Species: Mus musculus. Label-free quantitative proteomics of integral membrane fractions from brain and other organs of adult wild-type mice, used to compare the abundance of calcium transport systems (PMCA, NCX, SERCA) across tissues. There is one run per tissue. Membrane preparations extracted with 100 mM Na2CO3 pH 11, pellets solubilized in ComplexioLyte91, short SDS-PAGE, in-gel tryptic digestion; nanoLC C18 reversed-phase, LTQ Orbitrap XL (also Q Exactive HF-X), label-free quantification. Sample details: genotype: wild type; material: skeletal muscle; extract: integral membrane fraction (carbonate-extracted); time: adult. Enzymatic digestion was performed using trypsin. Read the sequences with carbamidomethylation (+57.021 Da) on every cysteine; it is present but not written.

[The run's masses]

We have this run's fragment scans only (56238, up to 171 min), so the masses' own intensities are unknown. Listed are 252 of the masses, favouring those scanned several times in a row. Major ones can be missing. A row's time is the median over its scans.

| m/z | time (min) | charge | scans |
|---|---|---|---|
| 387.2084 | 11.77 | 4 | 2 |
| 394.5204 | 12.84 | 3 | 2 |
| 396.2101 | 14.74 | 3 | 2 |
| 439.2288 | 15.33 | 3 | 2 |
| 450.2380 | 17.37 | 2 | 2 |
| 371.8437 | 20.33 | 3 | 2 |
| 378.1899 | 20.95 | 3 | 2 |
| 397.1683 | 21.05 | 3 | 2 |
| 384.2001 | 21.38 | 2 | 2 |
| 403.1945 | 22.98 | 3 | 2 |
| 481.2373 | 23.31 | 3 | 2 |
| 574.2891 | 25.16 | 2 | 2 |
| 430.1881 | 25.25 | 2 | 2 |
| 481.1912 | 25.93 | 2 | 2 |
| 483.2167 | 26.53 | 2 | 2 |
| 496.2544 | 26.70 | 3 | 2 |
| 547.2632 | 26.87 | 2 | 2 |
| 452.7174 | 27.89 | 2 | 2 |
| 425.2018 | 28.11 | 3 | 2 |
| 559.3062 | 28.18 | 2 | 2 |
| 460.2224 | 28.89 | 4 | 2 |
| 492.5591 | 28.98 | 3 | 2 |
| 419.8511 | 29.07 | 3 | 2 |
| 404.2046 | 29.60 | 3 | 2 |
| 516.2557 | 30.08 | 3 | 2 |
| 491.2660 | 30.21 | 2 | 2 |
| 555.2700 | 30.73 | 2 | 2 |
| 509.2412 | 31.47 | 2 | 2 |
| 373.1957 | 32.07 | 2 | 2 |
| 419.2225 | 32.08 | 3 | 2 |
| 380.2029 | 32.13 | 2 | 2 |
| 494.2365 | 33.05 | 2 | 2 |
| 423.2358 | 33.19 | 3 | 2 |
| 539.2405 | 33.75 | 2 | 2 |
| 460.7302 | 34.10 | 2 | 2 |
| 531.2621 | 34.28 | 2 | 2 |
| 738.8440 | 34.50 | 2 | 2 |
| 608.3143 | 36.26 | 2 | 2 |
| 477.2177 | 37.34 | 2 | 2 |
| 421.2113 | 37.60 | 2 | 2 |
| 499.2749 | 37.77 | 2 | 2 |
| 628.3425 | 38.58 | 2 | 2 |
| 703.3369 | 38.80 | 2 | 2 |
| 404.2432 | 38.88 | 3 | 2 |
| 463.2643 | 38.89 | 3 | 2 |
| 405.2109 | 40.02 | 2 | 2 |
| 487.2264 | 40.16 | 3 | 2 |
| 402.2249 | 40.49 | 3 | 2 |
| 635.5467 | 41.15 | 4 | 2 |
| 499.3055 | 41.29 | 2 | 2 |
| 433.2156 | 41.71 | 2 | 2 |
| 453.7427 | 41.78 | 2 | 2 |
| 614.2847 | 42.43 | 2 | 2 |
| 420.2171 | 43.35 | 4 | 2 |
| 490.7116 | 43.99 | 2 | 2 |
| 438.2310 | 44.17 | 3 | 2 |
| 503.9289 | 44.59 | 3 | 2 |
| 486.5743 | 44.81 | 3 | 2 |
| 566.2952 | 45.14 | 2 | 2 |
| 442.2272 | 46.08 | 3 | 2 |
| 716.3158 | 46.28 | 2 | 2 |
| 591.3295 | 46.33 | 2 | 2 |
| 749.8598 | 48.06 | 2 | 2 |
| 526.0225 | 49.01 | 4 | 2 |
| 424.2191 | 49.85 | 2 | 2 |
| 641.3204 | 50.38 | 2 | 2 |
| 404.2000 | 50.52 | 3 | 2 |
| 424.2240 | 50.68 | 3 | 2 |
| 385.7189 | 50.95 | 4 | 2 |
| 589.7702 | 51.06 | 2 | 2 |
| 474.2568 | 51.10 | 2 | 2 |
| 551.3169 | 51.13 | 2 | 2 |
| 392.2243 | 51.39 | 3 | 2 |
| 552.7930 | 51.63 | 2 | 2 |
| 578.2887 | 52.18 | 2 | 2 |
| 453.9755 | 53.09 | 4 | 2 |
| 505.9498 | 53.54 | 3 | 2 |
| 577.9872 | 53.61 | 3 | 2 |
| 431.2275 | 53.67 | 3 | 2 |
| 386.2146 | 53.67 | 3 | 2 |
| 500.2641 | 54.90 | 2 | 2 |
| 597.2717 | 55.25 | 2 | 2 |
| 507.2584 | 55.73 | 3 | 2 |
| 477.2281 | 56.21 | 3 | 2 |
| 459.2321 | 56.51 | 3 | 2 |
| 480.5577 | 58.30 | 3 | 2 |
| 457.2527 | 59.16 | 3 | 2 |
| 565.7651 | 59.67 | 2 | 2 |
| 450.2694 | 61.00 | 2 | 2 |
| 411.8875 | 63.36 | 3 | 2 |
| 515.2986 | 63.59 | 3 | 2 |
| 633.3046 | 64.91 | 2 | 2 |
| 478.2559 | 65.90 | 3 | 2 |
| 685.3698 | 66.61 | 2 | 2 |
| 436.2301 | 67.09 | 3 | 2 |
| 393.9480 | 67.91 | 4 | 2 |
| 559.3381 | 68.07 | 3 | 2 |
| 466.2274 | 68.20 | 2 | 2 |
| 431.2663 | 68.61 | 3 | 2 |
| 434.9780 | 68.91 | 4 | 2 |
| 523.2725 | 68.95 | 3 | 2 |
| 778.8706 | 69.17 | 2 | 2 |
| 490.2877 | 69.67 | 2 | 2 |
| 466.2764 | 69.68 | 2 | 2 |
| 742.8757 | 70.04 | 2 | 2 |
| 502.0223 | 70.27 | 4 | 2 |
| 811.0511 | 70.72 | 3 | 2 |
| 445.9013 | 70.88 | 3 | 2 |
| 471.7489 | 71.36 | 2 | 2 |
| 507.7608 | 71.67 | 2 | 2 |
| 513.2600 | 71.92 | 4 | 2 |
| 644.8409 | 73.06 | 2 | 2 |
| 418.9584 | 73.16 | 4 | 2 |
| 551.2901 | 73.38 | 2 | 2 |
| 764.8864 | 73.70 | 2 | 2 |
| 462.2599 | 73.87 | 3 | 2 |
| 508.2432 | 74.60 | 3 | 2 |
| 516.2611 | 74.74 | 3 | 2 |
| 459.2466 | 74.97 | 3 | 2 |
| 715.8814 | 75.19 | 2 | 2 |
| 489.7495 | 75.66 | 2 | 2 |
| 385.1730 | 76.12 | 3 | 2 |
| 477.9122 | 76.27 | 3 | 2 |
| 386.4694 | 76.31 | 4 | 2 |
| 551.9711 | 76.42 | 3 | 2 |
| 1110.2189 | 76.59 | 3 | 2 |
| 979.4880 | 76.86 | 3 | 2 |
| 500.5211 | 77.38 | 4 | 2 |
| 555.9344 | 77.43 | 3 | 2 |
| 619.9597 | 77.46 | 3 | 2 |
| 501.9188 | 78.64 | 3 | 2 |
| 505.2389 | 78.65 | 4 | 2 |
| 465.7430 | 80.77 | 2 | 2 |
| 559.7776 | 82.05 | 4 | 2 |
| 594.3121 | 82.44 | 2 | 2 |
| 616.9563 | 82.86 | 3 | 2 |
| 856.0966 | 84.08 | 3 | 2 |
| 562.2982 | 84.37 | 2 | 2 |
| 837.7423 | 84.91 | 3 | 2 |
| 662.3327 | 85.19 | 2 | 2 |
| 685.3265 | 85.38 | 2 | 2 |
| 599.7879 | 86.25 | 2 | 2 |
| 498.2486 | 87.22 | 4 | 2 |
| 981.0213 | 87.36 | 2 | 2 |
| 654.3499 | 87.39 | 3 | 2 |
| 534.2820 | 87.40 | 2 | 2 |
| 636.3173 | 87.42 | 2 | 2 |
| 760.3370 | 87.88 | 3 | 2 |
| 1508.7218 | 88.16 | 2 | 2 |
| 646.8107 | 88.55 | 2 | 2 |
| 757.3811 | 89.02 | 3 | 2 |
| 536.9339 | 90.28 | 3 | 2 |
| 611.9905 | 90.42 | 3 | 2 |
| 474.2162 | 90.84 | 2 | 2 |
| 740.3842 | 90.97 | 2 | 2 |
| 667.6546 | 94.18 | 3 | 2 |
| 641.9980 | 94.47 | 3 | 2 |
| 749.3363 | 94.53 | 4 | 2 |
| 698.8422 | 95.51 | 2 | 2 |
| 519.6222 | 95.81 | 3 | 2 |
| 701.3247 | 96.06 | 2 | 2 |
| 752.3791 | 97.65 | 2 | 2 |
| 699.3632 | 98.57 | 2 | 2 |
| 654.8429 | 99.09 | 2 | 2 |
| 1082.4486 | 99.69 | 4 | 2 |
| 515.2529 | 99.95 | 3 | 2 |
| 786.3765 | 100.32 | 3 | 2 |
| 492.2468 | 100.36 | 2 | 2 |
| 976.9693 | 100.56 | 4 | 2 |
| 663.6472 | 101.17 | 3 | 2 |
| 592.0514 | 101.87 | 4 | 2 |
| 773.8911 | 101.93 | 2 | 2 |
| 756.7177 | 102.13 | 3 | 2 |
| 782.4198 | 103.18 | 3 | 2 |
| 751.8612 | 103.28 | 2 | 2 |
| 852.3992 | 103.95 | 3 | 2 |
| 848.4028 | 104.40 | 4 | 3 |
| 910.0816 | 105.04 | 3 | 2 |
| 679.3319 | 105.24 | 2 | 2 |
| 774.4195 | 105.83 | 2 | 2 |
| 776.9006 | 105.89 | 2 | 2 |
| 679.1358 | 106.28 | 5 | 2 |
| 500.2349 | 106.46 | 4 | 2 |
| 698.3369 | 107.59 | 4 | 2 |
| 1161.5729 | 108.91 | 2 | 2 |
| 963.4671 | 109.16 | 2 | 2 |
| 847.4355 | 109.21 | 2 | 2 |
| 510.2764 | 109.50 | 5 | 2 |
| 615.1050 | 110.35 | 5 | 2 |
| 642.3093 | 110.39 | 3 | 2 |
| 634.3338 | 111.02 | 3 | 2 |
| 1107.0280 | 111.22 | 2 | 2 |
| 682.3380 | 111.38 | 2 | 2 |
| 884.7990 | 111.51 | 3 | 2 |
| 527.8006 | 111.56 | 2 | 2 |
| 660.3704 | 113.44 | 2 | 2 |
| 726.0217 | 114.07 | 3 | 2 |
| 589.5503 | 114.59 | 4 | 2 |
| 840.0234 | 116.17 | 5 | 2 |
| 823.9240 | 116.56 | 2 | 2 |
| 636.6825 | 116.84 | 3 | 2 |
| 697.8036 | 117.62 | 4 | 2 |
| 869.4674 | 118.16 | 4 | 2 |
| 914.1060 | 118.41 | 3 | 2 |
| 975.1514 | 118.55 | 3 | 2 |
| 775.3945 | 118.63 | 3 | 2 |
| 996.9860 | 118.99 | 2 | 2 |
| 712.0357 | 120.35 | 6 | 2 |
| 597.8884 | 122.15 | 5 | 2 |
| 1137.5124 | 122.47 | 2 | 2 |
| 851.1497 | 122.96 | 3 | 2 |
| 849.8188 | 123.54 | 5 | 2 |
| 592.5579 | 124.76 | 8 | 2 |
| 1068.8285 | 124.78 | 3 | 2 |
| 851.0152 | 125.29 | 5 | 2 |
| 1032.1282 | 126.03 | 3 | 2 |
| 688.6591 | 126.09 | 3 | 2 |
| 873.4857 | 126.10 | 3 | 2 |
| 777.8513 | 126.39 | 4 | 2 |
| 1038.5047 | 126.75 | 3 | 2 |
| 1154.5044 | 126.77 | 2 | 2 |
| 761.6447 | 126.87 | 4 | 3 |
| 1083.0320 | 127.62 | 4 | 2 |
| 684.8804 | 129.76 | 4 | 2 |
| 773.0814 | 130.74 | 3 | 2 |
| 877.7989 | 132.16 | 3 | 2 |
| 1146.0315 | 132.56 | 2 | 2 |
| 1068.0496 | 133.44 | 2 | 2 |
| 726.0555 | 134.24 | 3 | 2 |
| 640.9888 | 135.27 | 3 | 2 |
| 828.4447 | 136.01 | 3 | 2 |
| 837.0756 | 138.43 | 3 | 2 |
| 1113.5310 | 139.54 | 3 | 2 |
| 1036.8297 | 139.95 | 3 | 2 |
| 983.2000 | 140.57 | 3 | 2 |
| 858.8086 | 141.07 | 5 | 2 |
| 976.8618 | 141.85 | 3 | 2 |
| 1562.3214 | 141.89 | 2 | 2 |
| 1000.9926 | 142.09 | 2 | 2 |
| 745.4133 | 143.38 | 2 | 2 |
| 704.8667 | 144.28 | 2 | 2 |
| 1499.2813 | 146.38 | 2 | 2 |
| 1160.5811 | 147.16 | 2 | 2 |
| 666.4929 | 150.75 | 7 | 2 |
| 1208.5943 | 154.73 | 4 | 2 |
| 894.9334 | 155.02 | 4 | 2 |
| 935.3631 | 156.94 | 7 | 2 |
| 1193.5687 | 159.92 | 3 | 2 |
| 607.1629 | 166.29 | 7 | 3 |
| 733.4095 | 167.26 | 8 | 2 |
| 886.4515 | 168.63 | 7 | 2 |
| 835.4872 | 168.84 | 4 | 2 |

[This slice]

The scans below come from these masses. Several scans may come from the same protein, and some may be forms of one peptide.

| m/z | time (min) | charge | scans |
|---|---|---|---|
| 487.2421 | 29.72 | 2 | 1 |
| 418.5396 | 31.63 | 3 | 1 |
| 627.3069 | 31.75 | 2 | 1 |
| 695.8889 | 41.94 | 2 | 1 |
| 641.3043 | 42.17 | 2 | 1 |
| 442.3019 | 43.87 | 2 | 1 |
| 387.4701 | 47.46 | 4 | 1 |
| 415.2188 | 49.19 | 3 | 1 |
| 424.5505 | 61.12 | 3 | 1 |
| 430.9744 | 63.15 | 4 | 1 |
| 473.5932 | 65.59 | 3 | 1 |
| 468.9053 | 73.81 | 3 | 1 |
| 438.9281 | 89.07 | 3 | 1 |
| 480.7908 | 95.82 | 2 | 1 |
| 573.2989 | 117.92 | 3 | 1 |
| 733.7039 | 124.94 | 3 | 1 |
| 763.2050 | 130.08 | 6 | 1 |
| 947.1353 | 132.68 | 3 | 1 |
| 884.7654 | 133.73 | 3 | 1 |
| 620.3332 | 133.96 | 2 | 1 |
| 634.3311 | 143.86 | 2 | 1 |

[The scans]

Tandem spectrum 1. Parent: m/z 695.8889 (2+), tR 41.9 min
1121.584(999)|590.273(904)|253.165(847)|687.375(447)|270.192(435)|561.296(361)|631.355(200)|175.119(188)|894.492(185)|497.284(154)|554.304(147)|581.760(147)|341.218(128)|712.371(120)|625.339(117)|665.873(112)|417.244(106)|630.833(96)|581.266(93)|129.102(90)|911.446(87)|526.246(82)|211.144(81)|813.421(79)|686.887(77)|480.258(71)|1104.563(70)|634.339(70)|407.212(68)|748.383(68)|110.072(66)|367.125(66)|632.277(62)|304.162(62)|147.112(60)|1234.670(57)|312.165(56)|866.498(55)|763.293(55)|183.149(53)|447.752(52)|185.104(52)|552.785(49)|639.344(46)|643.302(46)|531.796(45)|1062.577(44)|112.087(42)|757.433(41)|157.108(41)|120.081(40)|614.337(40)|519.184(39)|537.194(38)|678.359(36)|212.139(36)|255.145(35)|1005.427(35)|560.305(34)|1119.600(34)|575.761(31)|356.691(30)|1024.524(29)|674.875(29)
Best hit: LRPLYNHPAGPR [very high]
Source protein: Mitochondrial pyruvate carrier 2 (Mpc2, Q9D023)
Peak labels:
immonium H	110.072
immonium R-NH3	112.087
y1-H2O	157.108
y1	175.119
int. PL-CO	183.149
int. PL	211.144
b2-NH3	253.165
y2-NH3	255.145
b2	270.192
y3-NH3	312.165
b7++	447.752
y5-NH3	480.258
y5	497.284
b9++	531.796
y10-NH3++	552.785
b10++	560.305
y10++	561.296
y11-NH3++	630.833
y6	634.339
y11++	639.344
p-H2O++	686.887
p-NH3++	687.375
y7	748.383
b6	757.433
a7	866.498
b7	894.492
y8	911.446
y9	1024.524
b9	1062.577
y10-NH3	1104.563
b10	1119.600
y10	1121.584

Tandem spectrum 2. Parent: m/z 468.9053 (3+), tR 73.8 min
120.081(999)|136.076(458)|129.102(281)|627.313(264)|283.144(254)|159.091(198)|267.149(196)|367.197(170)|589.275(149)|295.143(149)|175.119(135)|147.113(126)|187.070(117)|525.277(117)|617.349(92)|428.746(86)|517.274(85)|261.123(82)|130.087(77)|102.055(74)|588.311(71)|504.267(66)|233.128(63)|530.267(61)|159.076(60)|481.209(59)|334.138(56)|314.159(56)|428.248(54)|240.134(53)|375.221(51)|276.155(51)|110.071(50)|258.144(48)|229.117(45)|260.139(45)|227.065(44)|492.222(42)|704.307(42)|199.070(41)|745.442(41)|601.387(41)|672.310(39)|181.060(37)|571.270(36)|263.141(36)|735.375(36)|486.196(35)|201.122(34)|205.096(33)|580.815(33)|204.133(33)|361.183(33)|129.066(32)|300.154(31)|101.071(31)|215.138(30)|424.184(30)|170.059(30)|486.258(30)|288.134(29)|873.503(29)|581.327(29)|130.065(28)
Best hit: EDTWQKLEVEK [very high]
Source protein: Chymase (Cma1, P21844)
Peak labels:
immonium Q	101.071
a1	102.055
y1-H2O	129.102
y1-NH3	130.087
y1	147.113
immonium W	159.091
b2-H2O	227.065
y2-H2O	258.144
y2	276.155
y3	375.221
y7-H2O++	428.248
y7-NH3++	428.746
y4-H2O	486.258
y4	504.267
y9++	580.815
y5	617.349
y6	745.442
y7	873.503

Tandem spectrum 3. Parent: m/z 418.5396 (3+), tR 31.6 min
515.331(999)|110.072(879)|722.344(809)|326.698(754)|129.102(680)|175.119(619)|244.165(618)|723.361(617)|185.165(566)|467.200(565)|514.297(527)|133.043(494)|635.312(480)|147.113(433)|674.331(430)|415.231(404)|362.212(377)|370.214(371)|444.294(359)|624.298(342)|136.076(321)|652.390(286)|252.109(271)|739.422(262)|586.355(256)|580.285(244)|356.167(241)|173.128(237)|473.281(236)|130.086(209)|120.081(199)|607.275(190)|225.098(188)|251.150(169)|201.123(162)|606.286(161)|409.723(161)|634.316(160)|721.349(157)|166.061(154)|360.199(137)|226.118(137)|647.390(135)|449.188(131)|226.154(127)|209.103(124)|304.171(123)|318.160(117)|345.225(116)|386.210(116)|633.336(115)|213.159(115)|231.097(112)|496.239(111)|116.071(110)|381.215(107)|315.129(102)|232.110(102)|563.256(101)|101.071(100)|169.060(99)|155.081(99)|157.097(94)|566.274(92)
Best hit: HNSQLCVGNPK [very high]
Source protein: Chymase (Cma1, P21844)
Peak labels:
immonium Q	101.071
immonium H	110.072
y1-H2O	129.102
y1-NH3	130.086
immonium C(cam)	133.043
y1	147.113
b4-H2O++	225.098
y2-H2O	226.154
y2	244.165
b2	252.109
y4	415.231
b4-H2O	449.188
b4	467.200
y5	514.297
b5-NH3	563.256
b5	580.285
y6	674.331

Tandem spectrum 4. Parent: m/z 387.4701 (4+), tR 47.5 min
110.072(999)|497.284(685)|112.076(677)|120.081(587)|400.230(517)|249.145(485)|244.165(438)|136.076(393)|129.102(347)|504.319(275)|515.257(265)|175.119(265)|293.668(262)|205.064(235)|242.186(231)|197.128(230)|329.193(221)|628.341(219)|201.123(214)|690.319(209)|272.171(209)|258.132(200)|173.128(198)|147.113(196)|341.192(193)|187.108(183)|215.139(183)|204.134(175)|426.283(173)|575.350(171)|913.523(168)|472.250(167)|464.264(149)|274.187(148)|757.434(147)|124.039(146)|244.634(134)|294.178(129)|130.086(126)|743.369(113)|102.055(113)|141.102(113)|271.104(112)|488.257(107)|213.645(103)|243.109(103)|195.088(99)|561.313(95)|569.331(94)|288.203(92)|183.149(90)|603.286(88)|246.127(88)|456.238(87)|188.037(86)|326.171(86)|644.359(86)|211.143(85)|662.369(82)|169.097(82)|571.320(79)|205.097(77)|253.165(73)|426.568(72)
Best hit: [Formyl]-KLRPLYNHPAGPR [very low]; else K[Formyl]LRPLYNHPAGPR [very low]
Source protein: Mitochondrial pyruvate carrier 2 (Mpc2, Q9D023), if the peptide is right
Peak labels for the leading candidate:
immonium H	110.072
a1	129.102
immonium Y	136.076
y1	175.119
b3++	213.645
a2	242.186
y5++	249.145
b4-H2O++	253.165
y2	272.171
y3	329.193
y4	400.230
b3	426.283
y11+++	426.568
y12+++	464.264
y5	497.284
b7	913.523

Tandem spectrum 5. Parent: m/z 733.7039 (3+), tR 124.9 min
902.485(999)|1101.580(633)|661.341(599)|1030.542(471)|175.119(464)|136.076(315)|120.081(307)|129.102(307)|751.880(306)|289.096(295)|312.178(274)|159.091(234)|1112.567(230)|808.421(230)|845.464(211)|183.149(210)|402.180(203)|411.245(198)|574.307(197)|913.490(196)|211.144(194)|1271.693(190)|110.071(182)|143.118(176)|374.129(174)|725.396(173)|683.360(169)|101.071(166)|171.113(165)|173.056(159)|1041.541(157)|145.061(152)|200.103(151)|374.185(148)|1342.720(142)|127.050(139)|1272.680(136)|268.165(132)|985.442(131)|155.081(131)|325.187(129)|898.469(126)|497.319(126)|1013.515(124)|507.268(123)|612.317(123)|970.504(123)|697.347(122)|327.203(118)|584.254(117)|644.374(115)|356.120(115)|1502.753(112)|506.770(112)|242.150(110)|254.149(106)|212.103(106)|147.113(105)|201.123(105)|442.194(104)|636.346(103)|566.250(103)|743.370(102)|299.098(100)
Best hit: GDSGGPLLCAGIAQGIASYVHR [very high]
Source protein: Chymase (Cma1, P21844)
Peak labels:
immonium Q	101.071
immonium H	110.071
immonium Y	136.076
int. GI-CO	143.118
a2	145.061
int. GP	155.081
int. GI	171.113
b2	173.056
y1	175.119
int. PL-CO	183.149
int. AQ	200.103
int. PL	211.144
int. GGP	212.103
int. AGI	242.150
int. GPL	268.165
int. CAG	289.096
b4-H2O	299.098
y2	312.178
int. GGPL	325.187
b5-H2O	356.120
b5	374.129
int. LCAG	402.180
y3	411.245
y9-H2O++	506.770
y9-H2O++ iso1	507.268
y4	574.307
int. PLLCAG	612.317
y12++	636.346
y5	661.341
b8	697.347
y14-NH3++	743.370
y14++	751.880
y15++	808.421
y7	845.464
y8	902.485
y17++	913.490
y19++	970.504
b11	985.442
y9-NH3	1013.515
y9	1030.542
y10	1101.580
y12	1271.693
y13	1342.720
y14	1502.753

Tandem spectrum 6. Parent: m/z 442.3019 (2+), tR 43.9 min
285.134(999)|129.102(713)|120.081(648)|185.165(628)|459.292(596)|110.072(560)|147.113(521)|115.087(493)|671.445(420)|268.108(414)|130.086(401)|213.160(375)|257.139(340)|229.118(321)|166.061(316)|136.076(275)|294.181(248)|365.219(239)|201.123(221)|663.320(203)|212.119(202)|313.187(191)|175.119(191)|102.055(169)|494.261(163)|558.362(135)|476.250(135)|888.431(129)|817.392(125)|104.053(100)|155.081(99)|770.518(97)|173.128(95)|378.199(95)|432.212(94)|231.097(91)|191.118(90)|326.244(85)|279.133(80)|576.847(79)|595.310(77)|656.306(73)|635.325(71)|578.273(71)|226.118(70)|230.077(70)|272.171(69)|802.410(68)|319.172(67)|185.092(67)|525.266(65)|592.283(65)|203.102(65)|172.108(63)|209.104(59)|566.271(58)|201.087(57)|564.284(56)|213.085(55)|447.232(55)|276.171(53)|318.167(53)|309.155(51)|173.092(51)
Best hit: IVLVPSKK [very high]
Source protein: Sterol 26-hydroxylase, mitochondrial (Cyp27a1, Q9DBG1)
Peak labels:
y1-H2O	129.102
y1-NH3	130.086
y1	147.113
a2	185.165
b2	213.160
int. PSK	313.187
b3	326.244
y4	459.292
y5	558.362
y6	671.445
y7	770.518

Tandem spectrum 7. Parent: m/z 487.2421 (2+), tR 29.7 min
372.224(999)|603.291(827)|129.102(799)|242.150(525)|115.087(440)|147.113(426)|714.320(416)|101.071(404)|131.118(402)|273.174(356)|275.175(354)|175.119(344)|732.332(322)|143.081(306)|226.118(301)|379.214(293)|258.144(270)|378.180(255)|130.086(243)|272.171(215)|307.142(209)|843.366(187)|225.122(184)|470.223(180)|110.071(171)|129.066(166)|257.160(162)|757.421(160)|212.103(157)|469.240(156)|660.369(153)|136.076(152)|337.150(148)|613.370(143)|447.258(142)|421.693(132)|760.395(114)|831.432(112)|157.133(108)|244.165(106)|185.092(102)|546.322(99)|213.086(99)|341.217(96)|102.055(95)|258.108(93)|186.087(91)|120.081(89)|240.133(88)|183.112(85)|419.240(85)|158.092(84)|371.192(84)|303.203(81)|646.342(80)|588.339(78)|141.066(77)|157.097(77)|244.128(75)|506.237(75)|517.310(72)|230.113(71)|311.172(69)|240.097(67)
Best hit: LQEPQACK [very high]
Source protein: Chymase (Cma1, P21844)
Peak labels:
immonium Q	101.071
immonium E	102.055
y1-H2O	129.102
y1-NH3	130.086
y1	147.113
b2-NH3	225.122
b2	242.150
y2	307.142
b3	371.192
y3	378.180
y7-H2O++	421.693
y4	506.237
y5	603.291
y6-H2O	714.320
y6	732.332
y7-NH3	843.366

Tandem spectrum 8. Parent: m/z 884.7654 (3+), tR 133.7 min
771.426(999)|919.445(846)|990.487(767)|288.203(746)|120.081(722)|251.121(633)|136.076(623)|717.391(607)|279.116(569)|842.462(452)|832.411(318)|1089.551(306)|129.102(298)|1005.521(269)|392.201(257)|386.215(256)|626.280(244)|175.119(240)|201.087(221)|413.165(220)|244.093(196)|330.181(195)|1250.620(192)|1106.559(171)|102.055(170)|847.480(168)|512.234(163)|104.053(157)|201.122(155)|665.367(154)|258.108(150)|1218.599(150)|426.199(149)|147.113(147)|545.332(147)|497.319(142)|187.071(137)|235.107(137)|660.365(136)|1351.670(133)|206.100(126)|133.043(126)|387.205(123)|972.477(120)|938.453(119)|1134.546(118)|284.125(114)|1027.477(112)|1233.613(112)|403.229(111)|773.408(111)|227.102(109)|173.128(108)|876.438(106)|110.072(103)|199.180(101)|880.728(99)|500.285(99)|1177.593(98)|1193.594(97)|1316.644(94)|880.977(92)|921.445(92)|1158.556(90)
Best hit: FSLFGLGSEPAAGEAEVASDGGTVDLR [very high]
Source protein: Golgi-resident adenosine 3',5'-bisphosphate 3'-phosphatase (Bpnt2, Q80V26)
Peak labels:
immonium E	102.055
immonium F	120.081
y1	175.119
b2	235.107
int. AGE	258.108
y2	288.203
b3-H2O	330.181
y3	403.229
int. PAAGE	426.199
y6	660.365
b6	665.367
y7	717.391
y8	832.411
y9	919.445
b9	938.453
y10-H2O	972.477
y10	990.487
y11	1089.551
b11	1106.559
b12	1177.593
y12	1218.599
Likely co-fragmented peptide: MFIIDKVDGDVCSLNEFSITGSTYAPEGEVLK/4 at m/z 884.43, with y1 147.113, b2 279.116, b3 392.201, y5 545.332, y7 771.426, y8 842.462, y9 1005.521, b10 1134.546, b11 1233.613, y12 1250.620, y13 1351.670

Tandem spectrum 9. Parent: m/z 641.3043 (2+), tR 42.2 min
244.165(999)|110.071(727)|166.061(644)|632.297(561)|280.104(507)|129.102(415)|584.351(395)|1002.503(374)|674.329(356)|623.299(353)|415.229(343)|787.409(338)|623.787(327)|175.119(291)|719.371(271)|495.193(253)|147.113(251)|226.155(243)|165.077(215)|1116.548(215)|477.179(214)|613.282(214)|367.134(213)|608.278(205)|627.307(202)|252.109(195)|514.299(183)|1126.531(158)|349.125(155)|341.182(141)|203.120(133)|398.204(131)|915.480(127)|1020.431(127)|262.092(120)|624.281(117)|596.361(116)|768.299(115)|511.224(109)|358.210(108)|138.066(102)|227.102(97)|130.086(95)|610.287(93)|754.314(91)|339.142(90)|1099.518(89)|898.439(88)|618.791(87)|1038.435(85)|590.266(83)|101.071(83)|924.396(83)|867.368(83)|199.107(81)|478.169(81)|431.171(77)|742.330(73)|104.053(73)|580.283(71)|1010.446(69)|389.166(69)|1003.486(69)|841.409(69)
Relative to scan 3, the neutral mass is about 28.00 Da heavier. Shared peaks include that scan's y1, y2, y4, y5 and y6. Shifted by that mass: scan 3's b2 to 280.104, b4 to 495.193, b5 to 608.278.
Best hit: [Formyl]-HNSQLCVGNPK [high]
Source protein: Chymase (Cma1, P21844)
Peak labels:
immonium Q	101.071
immonium H	110.071
y1-H2O	129.102
y1-NH3	130.086
a1	138.066
y1	147.113
b1	166.061
y2-H2O	226.155
y2	244.165
a2	252.109
b2-H2O	262.092
b2	280.104
a3	339.142
y3-NH3	341.182
b3-H2O	349.125
y3	358.210
b3	367.134
y4-NH3	398.204
y4	415.229
int. CVGN	431.171
b4-H2O	477.179
b4-NH3	478.169
b4	495.193
y5	514.299
a5	580.283
b5-H2O	590.266
b5	608.278
p-H2O++	632.297
y6	674.329
b6	768.299
y7	787.409
b7	867.368
y8-NH3	898.439
y8	915.480
b8	924.396
y9	1002.503
a9	1010.446
b9-H2O	1020.431
b9	1038.435
y10-NH3	1099.518
y10	1116.548

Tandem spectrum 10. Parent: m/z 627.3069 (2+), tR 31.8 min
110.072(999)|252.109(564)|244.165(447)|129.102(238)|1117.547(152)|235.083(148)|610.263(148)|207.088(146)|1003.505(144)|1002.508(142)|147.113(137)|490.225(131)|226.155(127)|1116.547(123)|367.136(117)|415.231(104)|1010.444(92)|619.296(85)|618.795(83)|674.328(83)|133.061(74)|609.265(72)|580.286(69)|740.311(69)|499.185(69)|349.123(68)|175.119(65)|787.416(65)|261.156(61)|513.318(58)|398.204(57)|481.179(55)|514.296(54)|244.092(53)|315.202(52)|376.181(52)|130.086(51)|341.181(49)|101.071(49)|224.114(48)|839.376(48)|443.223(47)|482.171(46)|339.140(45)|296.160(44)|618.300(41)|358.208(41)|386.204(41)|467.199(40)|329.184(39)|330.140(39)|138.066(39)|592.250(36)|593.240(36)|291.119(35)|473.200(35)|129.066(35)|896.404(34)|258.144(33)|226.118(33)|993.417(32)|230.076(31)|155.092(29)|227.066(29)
The same neutral mass as scan 3, at another charge and at about the same time. The peaks in common include that scan's b2, b4, b5, y1, y2, y4, y5 and y6.
Best hit: HNSQLCVGNPK [very high]
Source protein: Chymase (Cma1, P21844)
Peak labels:
immonium Q	101.071
immonium H	110.072
y1-H2O	129.102
y1-NH3	130.086
y1	147.113
a2	224.114
y2-H2O	226.155
b2-NH3	235.083
y2	244.165
b2	252.109
int. SQL	329.184
int. NSQ	330.140
b3	339.140
y3-NH3	341.181
y3	358.208
y4-NH3	398.204
y4	415.231
int. NSQL	443.223
b4	467.199
y5	514.296
b5	580.286
p-H2O++	618.300
p-NH3++	618.795
p-NH3++ iso1	619.296
y6	674.328
b6	740.311
y7	787.416
b7	839.376
b8	896.404
b9-NH3	993.417
y9	1002.508
y9 iso1	1003.505
b9	1010.444
y10	1116.547
y10 iso1	1117.547

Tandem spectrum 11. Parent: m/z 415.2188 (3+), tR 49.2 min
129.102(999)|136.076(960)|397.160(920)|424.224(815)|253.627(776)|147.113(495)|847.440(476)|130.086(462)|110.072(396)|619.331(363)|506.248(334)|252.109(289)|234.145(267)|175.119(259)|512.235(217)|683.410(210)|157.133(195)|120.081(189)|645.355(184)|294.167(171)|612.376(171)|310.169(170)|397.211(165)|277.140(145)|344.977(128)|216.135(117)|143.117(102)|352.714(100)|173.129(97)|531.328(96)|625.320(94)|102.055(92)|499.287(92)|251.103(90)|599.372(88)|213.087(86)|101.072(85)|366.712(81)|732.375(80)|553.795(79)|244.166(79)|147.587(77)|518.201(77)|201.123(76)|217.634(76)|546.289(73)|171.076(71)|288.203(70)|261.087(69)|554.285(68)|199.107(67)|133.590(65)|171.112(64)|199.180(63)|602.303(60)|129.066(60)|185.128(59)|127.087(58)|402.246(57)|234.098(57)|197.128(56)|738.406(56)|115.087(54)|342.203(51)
Best hit: HRPDLIDYSK [very high]
Source protein: Alpha-actinin-2 (Actn2, Q9JI91)
Peak labels:
immonium H	110.072
y1-H2O	129.102
y1-NH3	130.086
immonium Y	136.076
y1	147.113
b2++	147.587
y3++	199.107
int. PD	213.087
y2-H2O	216.135
y2	234.145
int. YS	251.103
b4++	253.627
b2-NH3	277.140
b2	294.167
b5++	310.169
int. DLI	342.203
b6++	366.712
y3	397.211
b7++	424.224
b4	506.248
y4	512.235
y9++	553.795
int. PDLID	554.285
b5-NH3	602.303
b5	619.331
y5	625.320
y6	738.406
b7	847.440

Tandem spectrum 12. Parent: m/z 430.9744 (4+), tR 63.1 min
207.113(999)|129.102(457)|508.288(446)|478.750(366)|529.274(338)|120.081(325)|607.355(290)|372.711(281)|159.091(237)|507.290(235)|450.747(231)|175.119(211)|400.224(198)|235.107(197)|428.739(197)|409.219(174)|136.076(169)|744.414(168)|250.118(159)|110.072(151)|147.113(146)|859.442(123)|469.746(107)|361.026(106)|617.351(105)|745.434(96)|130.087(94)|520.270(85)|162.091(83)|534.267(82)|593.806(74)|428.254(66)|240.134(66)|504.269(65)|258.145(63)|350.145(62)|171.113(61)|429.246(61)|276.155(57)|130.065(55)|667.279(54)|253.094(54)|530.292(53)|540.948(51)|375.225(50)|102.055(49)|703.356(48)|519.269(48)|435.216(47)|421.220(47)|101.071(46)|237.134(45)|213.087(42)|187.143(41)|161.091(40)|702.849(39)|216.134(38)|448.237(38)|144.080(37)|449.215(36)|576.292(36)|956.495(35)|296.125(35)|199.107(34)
Compared with scan 2, the neutral mass is about 316.17 Da heavier. Recurring here: scan 2's y1, y2, y3, y4, y5 and y6.
Best hit: TSKEDTWQKLEVEK [very high]
Source protein: Chymase (Cma1, P21844)
Peak labels:
immonium Q	101.071
immonium E	102.055
y1-H2O	129.102
y1-NH3	130.087
y1	147.113
immonium W	159.091
a2	161.091
y2-H2O	258.145
y2	276.155
y3	375.225
y7-H2O++	428.254
y7-NH3++	428.739
y4	504.269
y8++	530.292
y5	617.351
y11++	702.849
y11++ iso1	703.356
y6	745.434
Likely co-fragmented peptide: SFTPDHVVYAR/3 at m/z 431.22, with y1 175.119, b2 235.107, y3 409.219, y4 508.288, y5 607.355, y6 744.414, y7 859.442, y8 956.495

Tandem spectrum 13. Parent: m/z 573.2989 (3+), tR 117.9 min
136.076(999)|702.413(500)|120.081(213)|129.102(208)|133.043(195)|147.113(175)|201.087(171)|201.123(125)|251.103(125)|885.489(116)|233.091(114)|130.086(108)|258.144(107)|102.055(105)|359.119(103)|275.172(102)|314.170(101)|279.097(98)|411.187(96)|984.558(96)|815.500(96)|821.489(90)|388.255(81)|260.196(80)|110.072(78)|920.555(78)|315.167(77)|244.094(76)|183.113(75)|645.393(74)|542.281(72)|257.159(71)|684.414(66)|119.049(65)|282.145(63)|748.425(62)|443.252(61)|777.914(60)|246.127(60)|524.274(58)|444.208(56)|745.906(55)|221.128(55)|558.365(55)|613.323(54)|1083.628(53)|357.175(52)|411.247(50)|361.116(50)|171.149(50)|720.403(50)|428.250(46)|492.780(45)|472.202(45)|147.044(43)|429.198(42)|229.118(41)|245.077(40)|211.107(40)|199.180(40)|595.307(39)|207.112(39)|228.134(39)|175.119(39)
Best hit: YDENLVVHDIM[Oxidation]LLK [very high]
Source protein: Chymase (Cma1, P21844)
Peak labels:
immonium E	102.055
immonium H	110.072
y1-H2O	129.102
y1-NH3	130.086
immonium Y	136.076
y1	147.113
a2	251.103
y2	260.196
b2	279.097
int. ENL	357.175
int. DEN	359.119
y7-CH4SO++	411.247
y7++	443.252
int. DENL	472.202
y8++	492.780
y12++	720.403
y6	748.425
y13++	777.914
y7-CH4SO	821.489
y7	885.489
y8-CH4SO	920.555
y8	984.558
y9	1083.628
Likely co-fragmented peptide: EVAELAECIGSGLIQK/3 at m/z 572.97, with b2 229.118, y2 275.172, y3 388.255, b4 429.198, b5 542.281, y5 558.365, b6 613.323, y6 645.393, y7 702.413, y8 815.500

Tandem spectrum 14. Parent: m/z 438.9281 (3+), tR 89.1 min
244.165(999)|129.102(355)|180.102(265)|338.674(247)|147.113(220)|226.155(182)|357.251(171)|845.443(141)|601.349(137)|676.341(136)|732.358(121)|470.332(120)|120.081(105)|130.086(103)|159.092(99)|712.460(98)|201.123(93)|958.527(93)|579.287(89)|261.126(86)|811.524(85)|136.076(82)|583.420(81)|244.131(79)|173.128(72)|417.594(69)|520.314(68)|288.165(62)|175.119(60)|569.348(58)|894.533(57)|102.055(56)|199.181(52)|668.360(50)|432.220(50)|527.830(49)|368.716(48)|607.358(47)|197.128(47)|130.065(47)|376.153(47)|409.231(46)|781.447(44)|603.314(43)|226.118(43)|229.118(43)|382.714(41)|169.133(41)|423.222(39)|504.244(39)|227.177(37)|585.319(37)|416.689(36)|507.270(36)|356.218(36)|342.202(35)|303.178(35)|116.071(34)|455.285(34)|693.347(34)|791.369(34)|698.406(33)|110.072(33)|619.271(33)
Best hit: LM[Oxidation]DKVELLLPK [very high]
Source protein: Mitochondrial pyruvate carrier 2 (Mpc2, Q9D023)
Peak labels:
immonium E	102.055
y1-H2O	129.102
y1-NH3	130.086
y1	147.113
b2-CH4SO	197.128
int. LL-CO	199.181
int. VE-CO	201.123
y2-H2O	226.155
int. LL	227.177
int. VE	229.118
int. DK	244.131
y2	244.165
b2	261.126
int. VEL	342.202
int. ELL	356.218
y3	357.251
b3	376.153
p-CH4SO+++	417.594
b7++	423.222
int. VELL	455.285
y4	470.332
b4	504.244
y9++	527.830
y10-CH4SO++	569.348
y5	583.420
y10++	601.349
b5	603.314
b6-CH4SO	668.360
y6	712.460
b6	732.358
b7-CH4SO	781.447
y7	811.524
b7	845.443
b8-CH4SO	894.533
b8	958.527

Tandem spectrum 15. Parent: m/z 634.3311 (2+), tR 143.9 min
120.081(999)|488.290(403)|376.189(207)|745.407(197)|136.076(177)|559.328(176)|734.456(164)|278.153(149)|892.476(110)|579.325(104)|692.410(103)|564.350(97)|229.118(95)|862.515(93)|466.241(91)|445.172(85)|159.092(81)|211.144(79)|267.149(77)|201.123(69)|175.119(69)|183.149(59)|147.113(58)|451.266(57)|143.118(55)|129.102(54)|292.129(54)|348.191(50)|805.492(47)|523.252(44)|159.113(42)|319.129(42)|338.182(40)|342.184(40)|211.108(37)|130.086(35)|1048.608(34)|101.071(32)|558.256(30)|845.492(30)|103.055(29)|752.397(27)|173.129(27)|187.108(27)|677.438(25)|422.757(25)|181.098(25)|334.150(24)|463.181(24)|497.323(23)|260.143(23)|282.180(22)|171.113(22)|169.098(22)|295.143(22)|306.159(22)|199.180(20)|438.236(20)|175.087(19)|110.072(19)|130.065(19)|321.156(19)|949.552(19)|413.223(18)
Best hit: [Formyl]-TVFFWAPIMK [high]
Source protein: Mitochondrial pyruvate carrier 2 (Mpc2, Q9D023)
Peak labels:
immonium F	120.081
y1-H2O	129.102
y1-NH3	130.086
y1	147.113
immonium W	159.092
int. AP	169.098
int. PI-CO	183.149
a2	201.123
b2-H2O	211.108
int. PI	211.144
b2	229.118
y2-H2O	260.143
int. FF-CO	267.149
y2	278.153
int. API	282.180
int. FF	295.143
int. PIM	342.184
a3	348.191
b3	376.189
int. APIM	413.223
y4	488.290
b4	523.252
y5	559.328
y6	745.407
y7	892.476

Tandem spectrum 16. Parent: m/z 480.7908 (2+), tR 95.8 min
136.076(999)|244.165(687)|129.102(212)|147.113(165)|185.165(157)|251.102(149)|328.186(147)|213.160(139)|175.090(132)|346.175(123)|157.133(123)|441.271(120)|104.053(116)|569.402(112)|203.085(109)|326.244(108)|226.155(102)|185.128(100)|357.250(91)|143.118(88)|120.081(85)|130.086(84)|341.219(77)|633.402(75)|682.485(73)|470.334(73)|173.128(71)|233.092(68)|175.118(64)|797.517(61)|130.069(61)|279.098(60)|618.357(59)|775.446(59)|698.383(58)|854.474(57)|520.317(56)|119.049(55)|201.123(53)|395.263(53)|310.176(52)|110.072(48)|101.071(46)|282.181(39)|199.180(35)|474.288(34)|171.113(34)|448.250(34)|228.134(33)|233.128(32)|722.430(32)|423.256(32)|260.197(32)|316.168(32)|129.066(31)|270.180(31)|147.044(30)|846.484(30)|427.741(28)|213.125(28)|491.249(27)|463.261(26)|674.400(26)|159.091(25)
Best hit: YS[Formyl]LVIIPK [moderate]; else [Formyl]-YSLVIIPK [very low]
Source protein: Mitochondrial pyruvate carrier 2 (Mpc2, Q9D023), if the peptide is right
Peak labels for the leading candidate:
y1-H2O	129.102
y1-NH3	130.086
immonium Y	136.076
y1	147.113
int. LV-CO	185.165
int. LV	213.160
y2-H2O	226.155
y2	244.165
a2	251.102
b2	279.098
int. S[Formyl]LV-H2O	310.176
int. LVI	326.244
int. S[Formyl]LV	328.186
y3	357.250
int. S[Formyl]LVI	441.271
y4	470.334
b4	491.249
y5	569.402
y6	682.485
y7	797.517

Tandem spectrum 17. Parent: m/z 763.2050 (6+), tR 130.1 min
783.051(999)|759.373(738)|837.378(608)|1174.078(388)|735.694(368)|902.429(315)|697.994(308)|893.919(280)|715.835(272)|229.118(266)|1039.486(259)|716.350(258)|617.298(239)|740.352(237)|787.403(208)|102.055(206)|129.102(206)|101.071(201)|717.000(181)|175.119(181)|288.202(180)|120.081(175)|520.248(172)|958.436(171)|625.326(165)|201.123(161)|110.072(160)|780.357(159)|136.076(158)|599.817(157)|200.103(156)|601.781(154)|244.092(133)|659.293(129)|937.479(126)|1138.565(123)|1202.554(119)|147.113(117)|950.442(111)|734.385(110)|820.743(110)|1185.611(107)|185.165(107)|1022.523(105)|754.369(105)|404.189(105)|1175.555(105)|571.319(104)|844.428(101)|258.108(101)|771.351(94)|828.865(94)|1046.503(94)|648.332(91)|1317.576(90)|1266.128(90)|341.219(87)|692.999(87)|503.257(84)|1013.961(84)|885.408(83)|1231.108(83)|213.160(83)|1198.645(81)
Best hit: KHEAFESDLAAHQDRVEQIAAIAQELNELDYHDAVNVNDR [very high]
Source protein: Alpha-actinin-2 (Actn2, Q9JI91)
Peak labels:
immonium Q	101.071
immonium E	102.055
immonium H	110.072
immonium F	120.081
immonium Y	136.076
y1	175.119
int. AQ	200.103
int. DL-CO	201.123
int. DL	229.118
int. QD	244.092
int. EQ	258.108
y3	404.189
y4	503.257
y9++	520.248
y10++	601.781
y5	617.298
y11++	659.293
b18+++	697.994
y12++	715.835
b19+++	735.694
b20+++	759.373
y13-H2O++	771.351
y13++	780.357
b21+++	783.051
y7	787.403
b22+++	820.743
y14-NH3++	828.865
y14++	837.378
b23+++	844.428
y8-NH3	885.408
y15++	893.919
y8	902.429
y16++	958.436
y17-NH3++	1013.961
y9	1039.486
b18++	1046.503
b20++	1138.565
b21++	1174.078
y10	1202.554
b23++	1266.128
y11	1317.576

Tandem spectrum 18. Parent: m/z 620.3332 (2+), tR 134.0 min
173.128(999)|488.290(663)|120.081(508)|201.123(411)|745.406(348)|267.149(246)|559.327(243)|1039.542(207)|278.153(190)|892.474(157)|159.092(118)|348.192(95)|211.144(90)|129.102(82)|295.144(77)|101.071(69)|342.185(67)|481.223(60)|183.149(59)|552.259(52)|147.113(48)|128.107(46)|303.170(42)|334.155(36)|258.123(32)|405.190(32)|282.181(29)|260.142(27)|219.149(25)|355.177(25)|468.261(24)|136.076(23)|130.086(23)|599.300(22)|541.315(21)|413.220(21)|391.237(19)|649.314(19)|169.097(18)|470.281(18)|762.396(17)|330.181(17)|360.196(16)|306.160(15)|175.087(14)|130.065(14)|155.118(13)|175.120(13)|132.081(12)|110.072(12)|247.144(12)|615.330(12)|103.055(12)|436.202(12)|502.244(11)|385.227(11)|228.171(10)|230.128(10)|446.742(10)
Against scan 15, the neutral mass is about 28.00 Da lighter. The peaks in common include scan 15's y1, y2, y4, y5, y6 and y7. Shifted by that mass: scan 15's b2 to 201.123, b3 to 348.192.
Best hit: TVFFWAPIMK [very high]
Source protein: Mitochondrial pyruvate carrier 2 (Mpc2, Q9D023)
Peak labels:
immonium F	120.081
y1-H2O	129.102
y1-NH3	130.086
y1	147.113
immonium W	159.092
int. AP	169.097
a2	173.128
int. PI-CO	183.149
b2	201.123
int. PI	211.144
int. VF-CO	219.149
int. WA-CO	230.128
int. VF	247.144
int. WA	258.123
y2-H2O	260.142
int. FF-CO	267.149
y2	278.153
int. API	282.181
int. FF	295.144
int. FW-CO	306.160
b3-H2O	330.181
int. FW	334.155
int. PIM	342.185
b3	348.192
int. WAP	355.177
y3	391.237
int. FWA	405.190
int. APIM	413.220
y7++	446.742
int. WAPI	468.261
y4-H2O	470.281
int. FFW	481.223
y4	488.290
int. FWAP	502.244
int. FFWA	552.259
y5	559.327
y6	745.406
y7	892.474
y8	1039.542

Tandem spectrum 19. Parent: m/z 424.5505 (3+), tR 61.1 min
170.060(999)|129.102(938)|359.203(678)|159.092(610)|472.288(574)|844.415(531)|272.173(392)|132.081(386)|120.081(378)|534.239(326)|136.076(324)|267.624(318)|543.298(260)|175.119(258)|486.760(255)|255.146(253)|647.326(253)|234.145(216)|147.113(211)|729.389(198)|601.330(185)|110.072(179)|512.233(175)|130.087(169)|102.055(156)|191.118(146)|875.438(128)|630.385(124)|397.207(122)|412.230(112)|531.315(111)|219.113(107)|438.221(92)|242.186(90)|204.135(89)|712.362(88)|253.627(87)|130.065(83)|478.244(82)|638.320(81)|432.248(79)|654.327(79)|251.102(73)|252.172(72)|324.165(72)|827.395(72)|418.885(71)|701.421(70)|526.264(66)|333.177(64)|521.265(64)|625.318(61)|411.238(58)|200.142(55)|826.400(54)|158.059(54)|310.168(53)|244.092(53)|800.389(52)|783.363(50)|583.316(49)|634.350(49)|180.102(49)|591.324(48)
Best hit: [Formyl]-HRPDLIDYSK [low]
Source protein: Alpha-actinin-2 (Actn2, Q9JI91), if the peptide is right
Peak labels:
immonium H	110.072
y1-H2O	129.102
y1-NH3	130.087
immonium Y	136.076
y1	147.113
y2	234.145
b4++	267.624
b5++	324.165
y3	397.207
b7++	438.221
y4	512.233
b4	534.239
y5	625.318
b5	647.326
b7	875.438

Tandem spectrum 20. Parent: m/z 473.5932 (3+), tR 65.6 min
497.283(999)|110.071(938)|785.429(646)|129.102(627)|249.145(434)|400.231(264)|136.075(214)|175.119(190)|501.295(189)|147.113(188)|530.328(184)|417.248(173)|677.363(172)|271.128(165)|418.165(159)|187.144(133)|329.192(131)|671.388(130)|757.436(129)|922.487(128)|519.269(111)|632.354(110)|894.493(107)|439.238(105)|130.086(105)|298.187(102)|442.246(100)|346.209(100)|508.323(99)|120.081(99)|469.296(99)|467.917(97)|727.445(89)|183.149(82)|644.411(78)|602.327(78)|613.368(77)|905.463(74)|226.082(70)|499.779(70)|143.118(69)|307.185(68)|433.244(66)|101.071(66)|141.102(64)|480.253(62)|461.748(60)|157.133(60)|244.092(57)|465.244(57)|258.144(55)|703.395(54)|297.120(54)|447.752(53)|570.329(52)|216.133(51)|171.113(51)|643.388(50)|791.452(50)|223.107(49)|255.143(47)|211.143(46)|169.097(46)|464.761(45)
Relative to scan 1, the neutral mass is about 27.99 Da heavier. The peaks in common include that scan's y1 and y5. Shifted by that mass, divided by the ion's charge: scan 1's b2 to 298.187, b6 to 785.429, b7 to 922.487, b7++ to 461.748.
Best hit: [Formyl]-LRPLYNHPAGPR [moderate]
Source protein: Mitochondrial pyruvate carrier 2 (Mpc2, Q9D023), if the peptide is right
Peak labels:
immonium H	110.071
immonium Y	136.075
int. PA-CO	141.102
int. PA	169.097
y1	175.119
int. PL-CO	183.149
int. PL	211.143
y5++	249.145
y2-NH3	255.143
b2	298.187
y3	329.192
y4	400.231
b7++	461.748
p-NH3+++	467.917
y5-NH3	480.253
y5	497.283
b4	508.323
a5	643.388
b5	671.388
a6	757.436
b6	785.429
a7	894.493
b7-NH3	905.463
b7	922.487

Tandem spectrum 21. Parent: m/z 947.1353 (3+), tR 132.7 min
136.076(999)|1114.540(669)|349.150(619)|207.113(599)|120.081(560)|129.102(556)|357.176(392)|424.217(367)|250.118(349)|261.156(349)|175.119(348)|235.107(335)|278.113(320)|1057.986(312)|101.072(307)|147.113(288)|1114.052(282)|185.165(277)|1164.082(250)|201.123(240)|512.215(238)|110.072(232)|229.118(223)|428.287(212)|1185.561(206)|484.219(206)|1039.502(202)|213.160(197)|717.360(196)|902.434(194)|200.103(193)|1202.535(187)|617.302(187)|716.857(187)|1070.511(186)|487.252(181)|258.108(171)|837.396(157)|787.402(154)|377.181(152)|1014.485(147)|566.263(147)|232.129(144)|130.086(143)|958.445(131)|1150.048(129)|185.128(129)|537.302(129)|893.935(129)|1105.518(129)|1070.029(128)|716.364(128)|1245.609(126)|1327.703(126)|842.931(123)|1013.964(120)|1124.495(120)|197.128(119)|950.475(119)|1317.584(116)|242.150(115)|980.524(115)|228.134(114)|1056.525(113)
Compared with scan 17, this peptide measures about 1734.80 Da lighter. Shared peaks include that scan's y5, y7, y8, y9, y10, y11, y15++ and y16++.
Best hit: VEQIAAIAQELNELDYHDAVNVNDR [very high]
Source protein: Alpha-actinin-2 (Actn2, Q9JI91)
Peak labels:
immonium Q	101.072
immonium H	110.072
immonium Y	136.076
y1	175.119
a2	201.123
b2	229.118
b3	357.176
y5	617.302
y6	716.364
y7	787.402
y15++	893.935
y8	902.434
y16++	958.445
y17-NH3++	1013.964
y9	1039.502
y18++	1057.986
y19-H2O++	1105.518
y19++	1114.540
y20++	1150.048
y21++	1185.561
y10	1202.535
y11	1317.584
Likely co-fragmented peptide: AYNYVAQEVDGYHAFQTLTQIYNK/3 at m/z 946.12, with y1 147.113, b2 235.107, y2 261.156, b3 349.150, y3 424.217, b4 512.215, y4 537.302

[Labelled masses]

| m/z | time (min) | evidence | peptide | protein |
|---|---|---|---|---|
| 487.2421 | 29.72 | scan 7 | LQEPQACK | Cma1 |
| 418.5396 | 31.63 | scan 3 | HNSQLCVGNPK | Cma1 |
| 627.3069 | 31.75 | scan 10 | HNSQLCVGNPK | Cma1 |
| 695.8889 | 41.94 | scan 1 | LRPLYNHPAGPR | Mpc2 |
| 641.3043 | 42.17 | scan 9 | [Formyl]-HNSQLCVGNPK | Cma1 |
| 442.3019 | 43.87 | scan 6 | IVLVPSKK | Cyp27a1 |
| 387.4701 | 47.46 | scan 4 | [Formyl]-KLRPLYNHPAGPR (only a guess) | Mpc2, if the peptide is right |
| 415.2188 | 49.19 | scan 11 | HRPDLIDYSK | Actn2 |
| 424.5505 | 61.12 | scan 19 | [Formyl]-HRPDLIDYSK (only a guess) | Actn2, if the peptide is right |
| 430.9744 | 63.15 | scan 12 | TSKEDTWQKLEVEK | Cma1 |
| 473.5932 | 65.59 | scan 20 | [Formyl]-LRPLYNHPAGPR (uncertain) | Mpc2, if the peptide is right |
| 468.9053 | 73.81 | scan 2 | EDTWQKLEVEK | Cma1 |
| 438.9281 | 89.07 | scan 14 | LM[Oxidation]DKVELLLPK | Mpc2 |
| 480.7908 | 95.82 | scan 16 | YS[Formyl]LVIIPK (uncertain) | Mpc2, if the peptide is right |
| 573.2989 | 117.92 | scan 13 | YDENLVVHDIM[Oxidation]LLK | Cma1 |
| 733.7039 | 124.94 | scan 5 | GDSGGPLLCAGIAQGIASYVHR | Cma1 |
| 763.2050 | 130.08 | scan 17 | KHEAFESDLAAHQDRVEQIAAIAQELNELDYHDAVNVNDR | Actn2 |
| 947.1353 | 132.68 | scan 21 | VEQIAAIAQELNELDYHDAVNVNDR | Actn2 |
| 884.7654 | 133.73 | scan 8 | FSLFGLGSEPAAGEAEVASDGGTVDLR | Bpnt2 |
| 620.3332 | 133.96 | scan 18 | TVFFWAPIMK | Mpc2 |
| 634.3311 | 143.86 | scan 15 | [Formyl]-TVFFWAPIMK | Mpc2 |

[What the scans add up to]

- Scans 1, 14, 15 and 18: 3 peptides of Mitochondrial pyruvate carrier 2 (Mpc2, Q9D023). These scans cover residues 16-26 and 28-49 of its 127 residues. Scans 4, 16 and 20 may belong here too.
- Scans 2, 3, 5, 7, 9, 10, 12 and 13: 6 peptides of Chymase (Cma1, P21844). These scans cover residues 82-95, 102-115, 169-176, 183-193 and 201-222 of its 247 residues.
- Scans 11, 17 and 21: 3 peptides of Alpha-actinin-2 (Actn2, Q9JI91). These scans cover residues 193-202 and 443-482 of its 894 residues. Scan 19 may belong here too.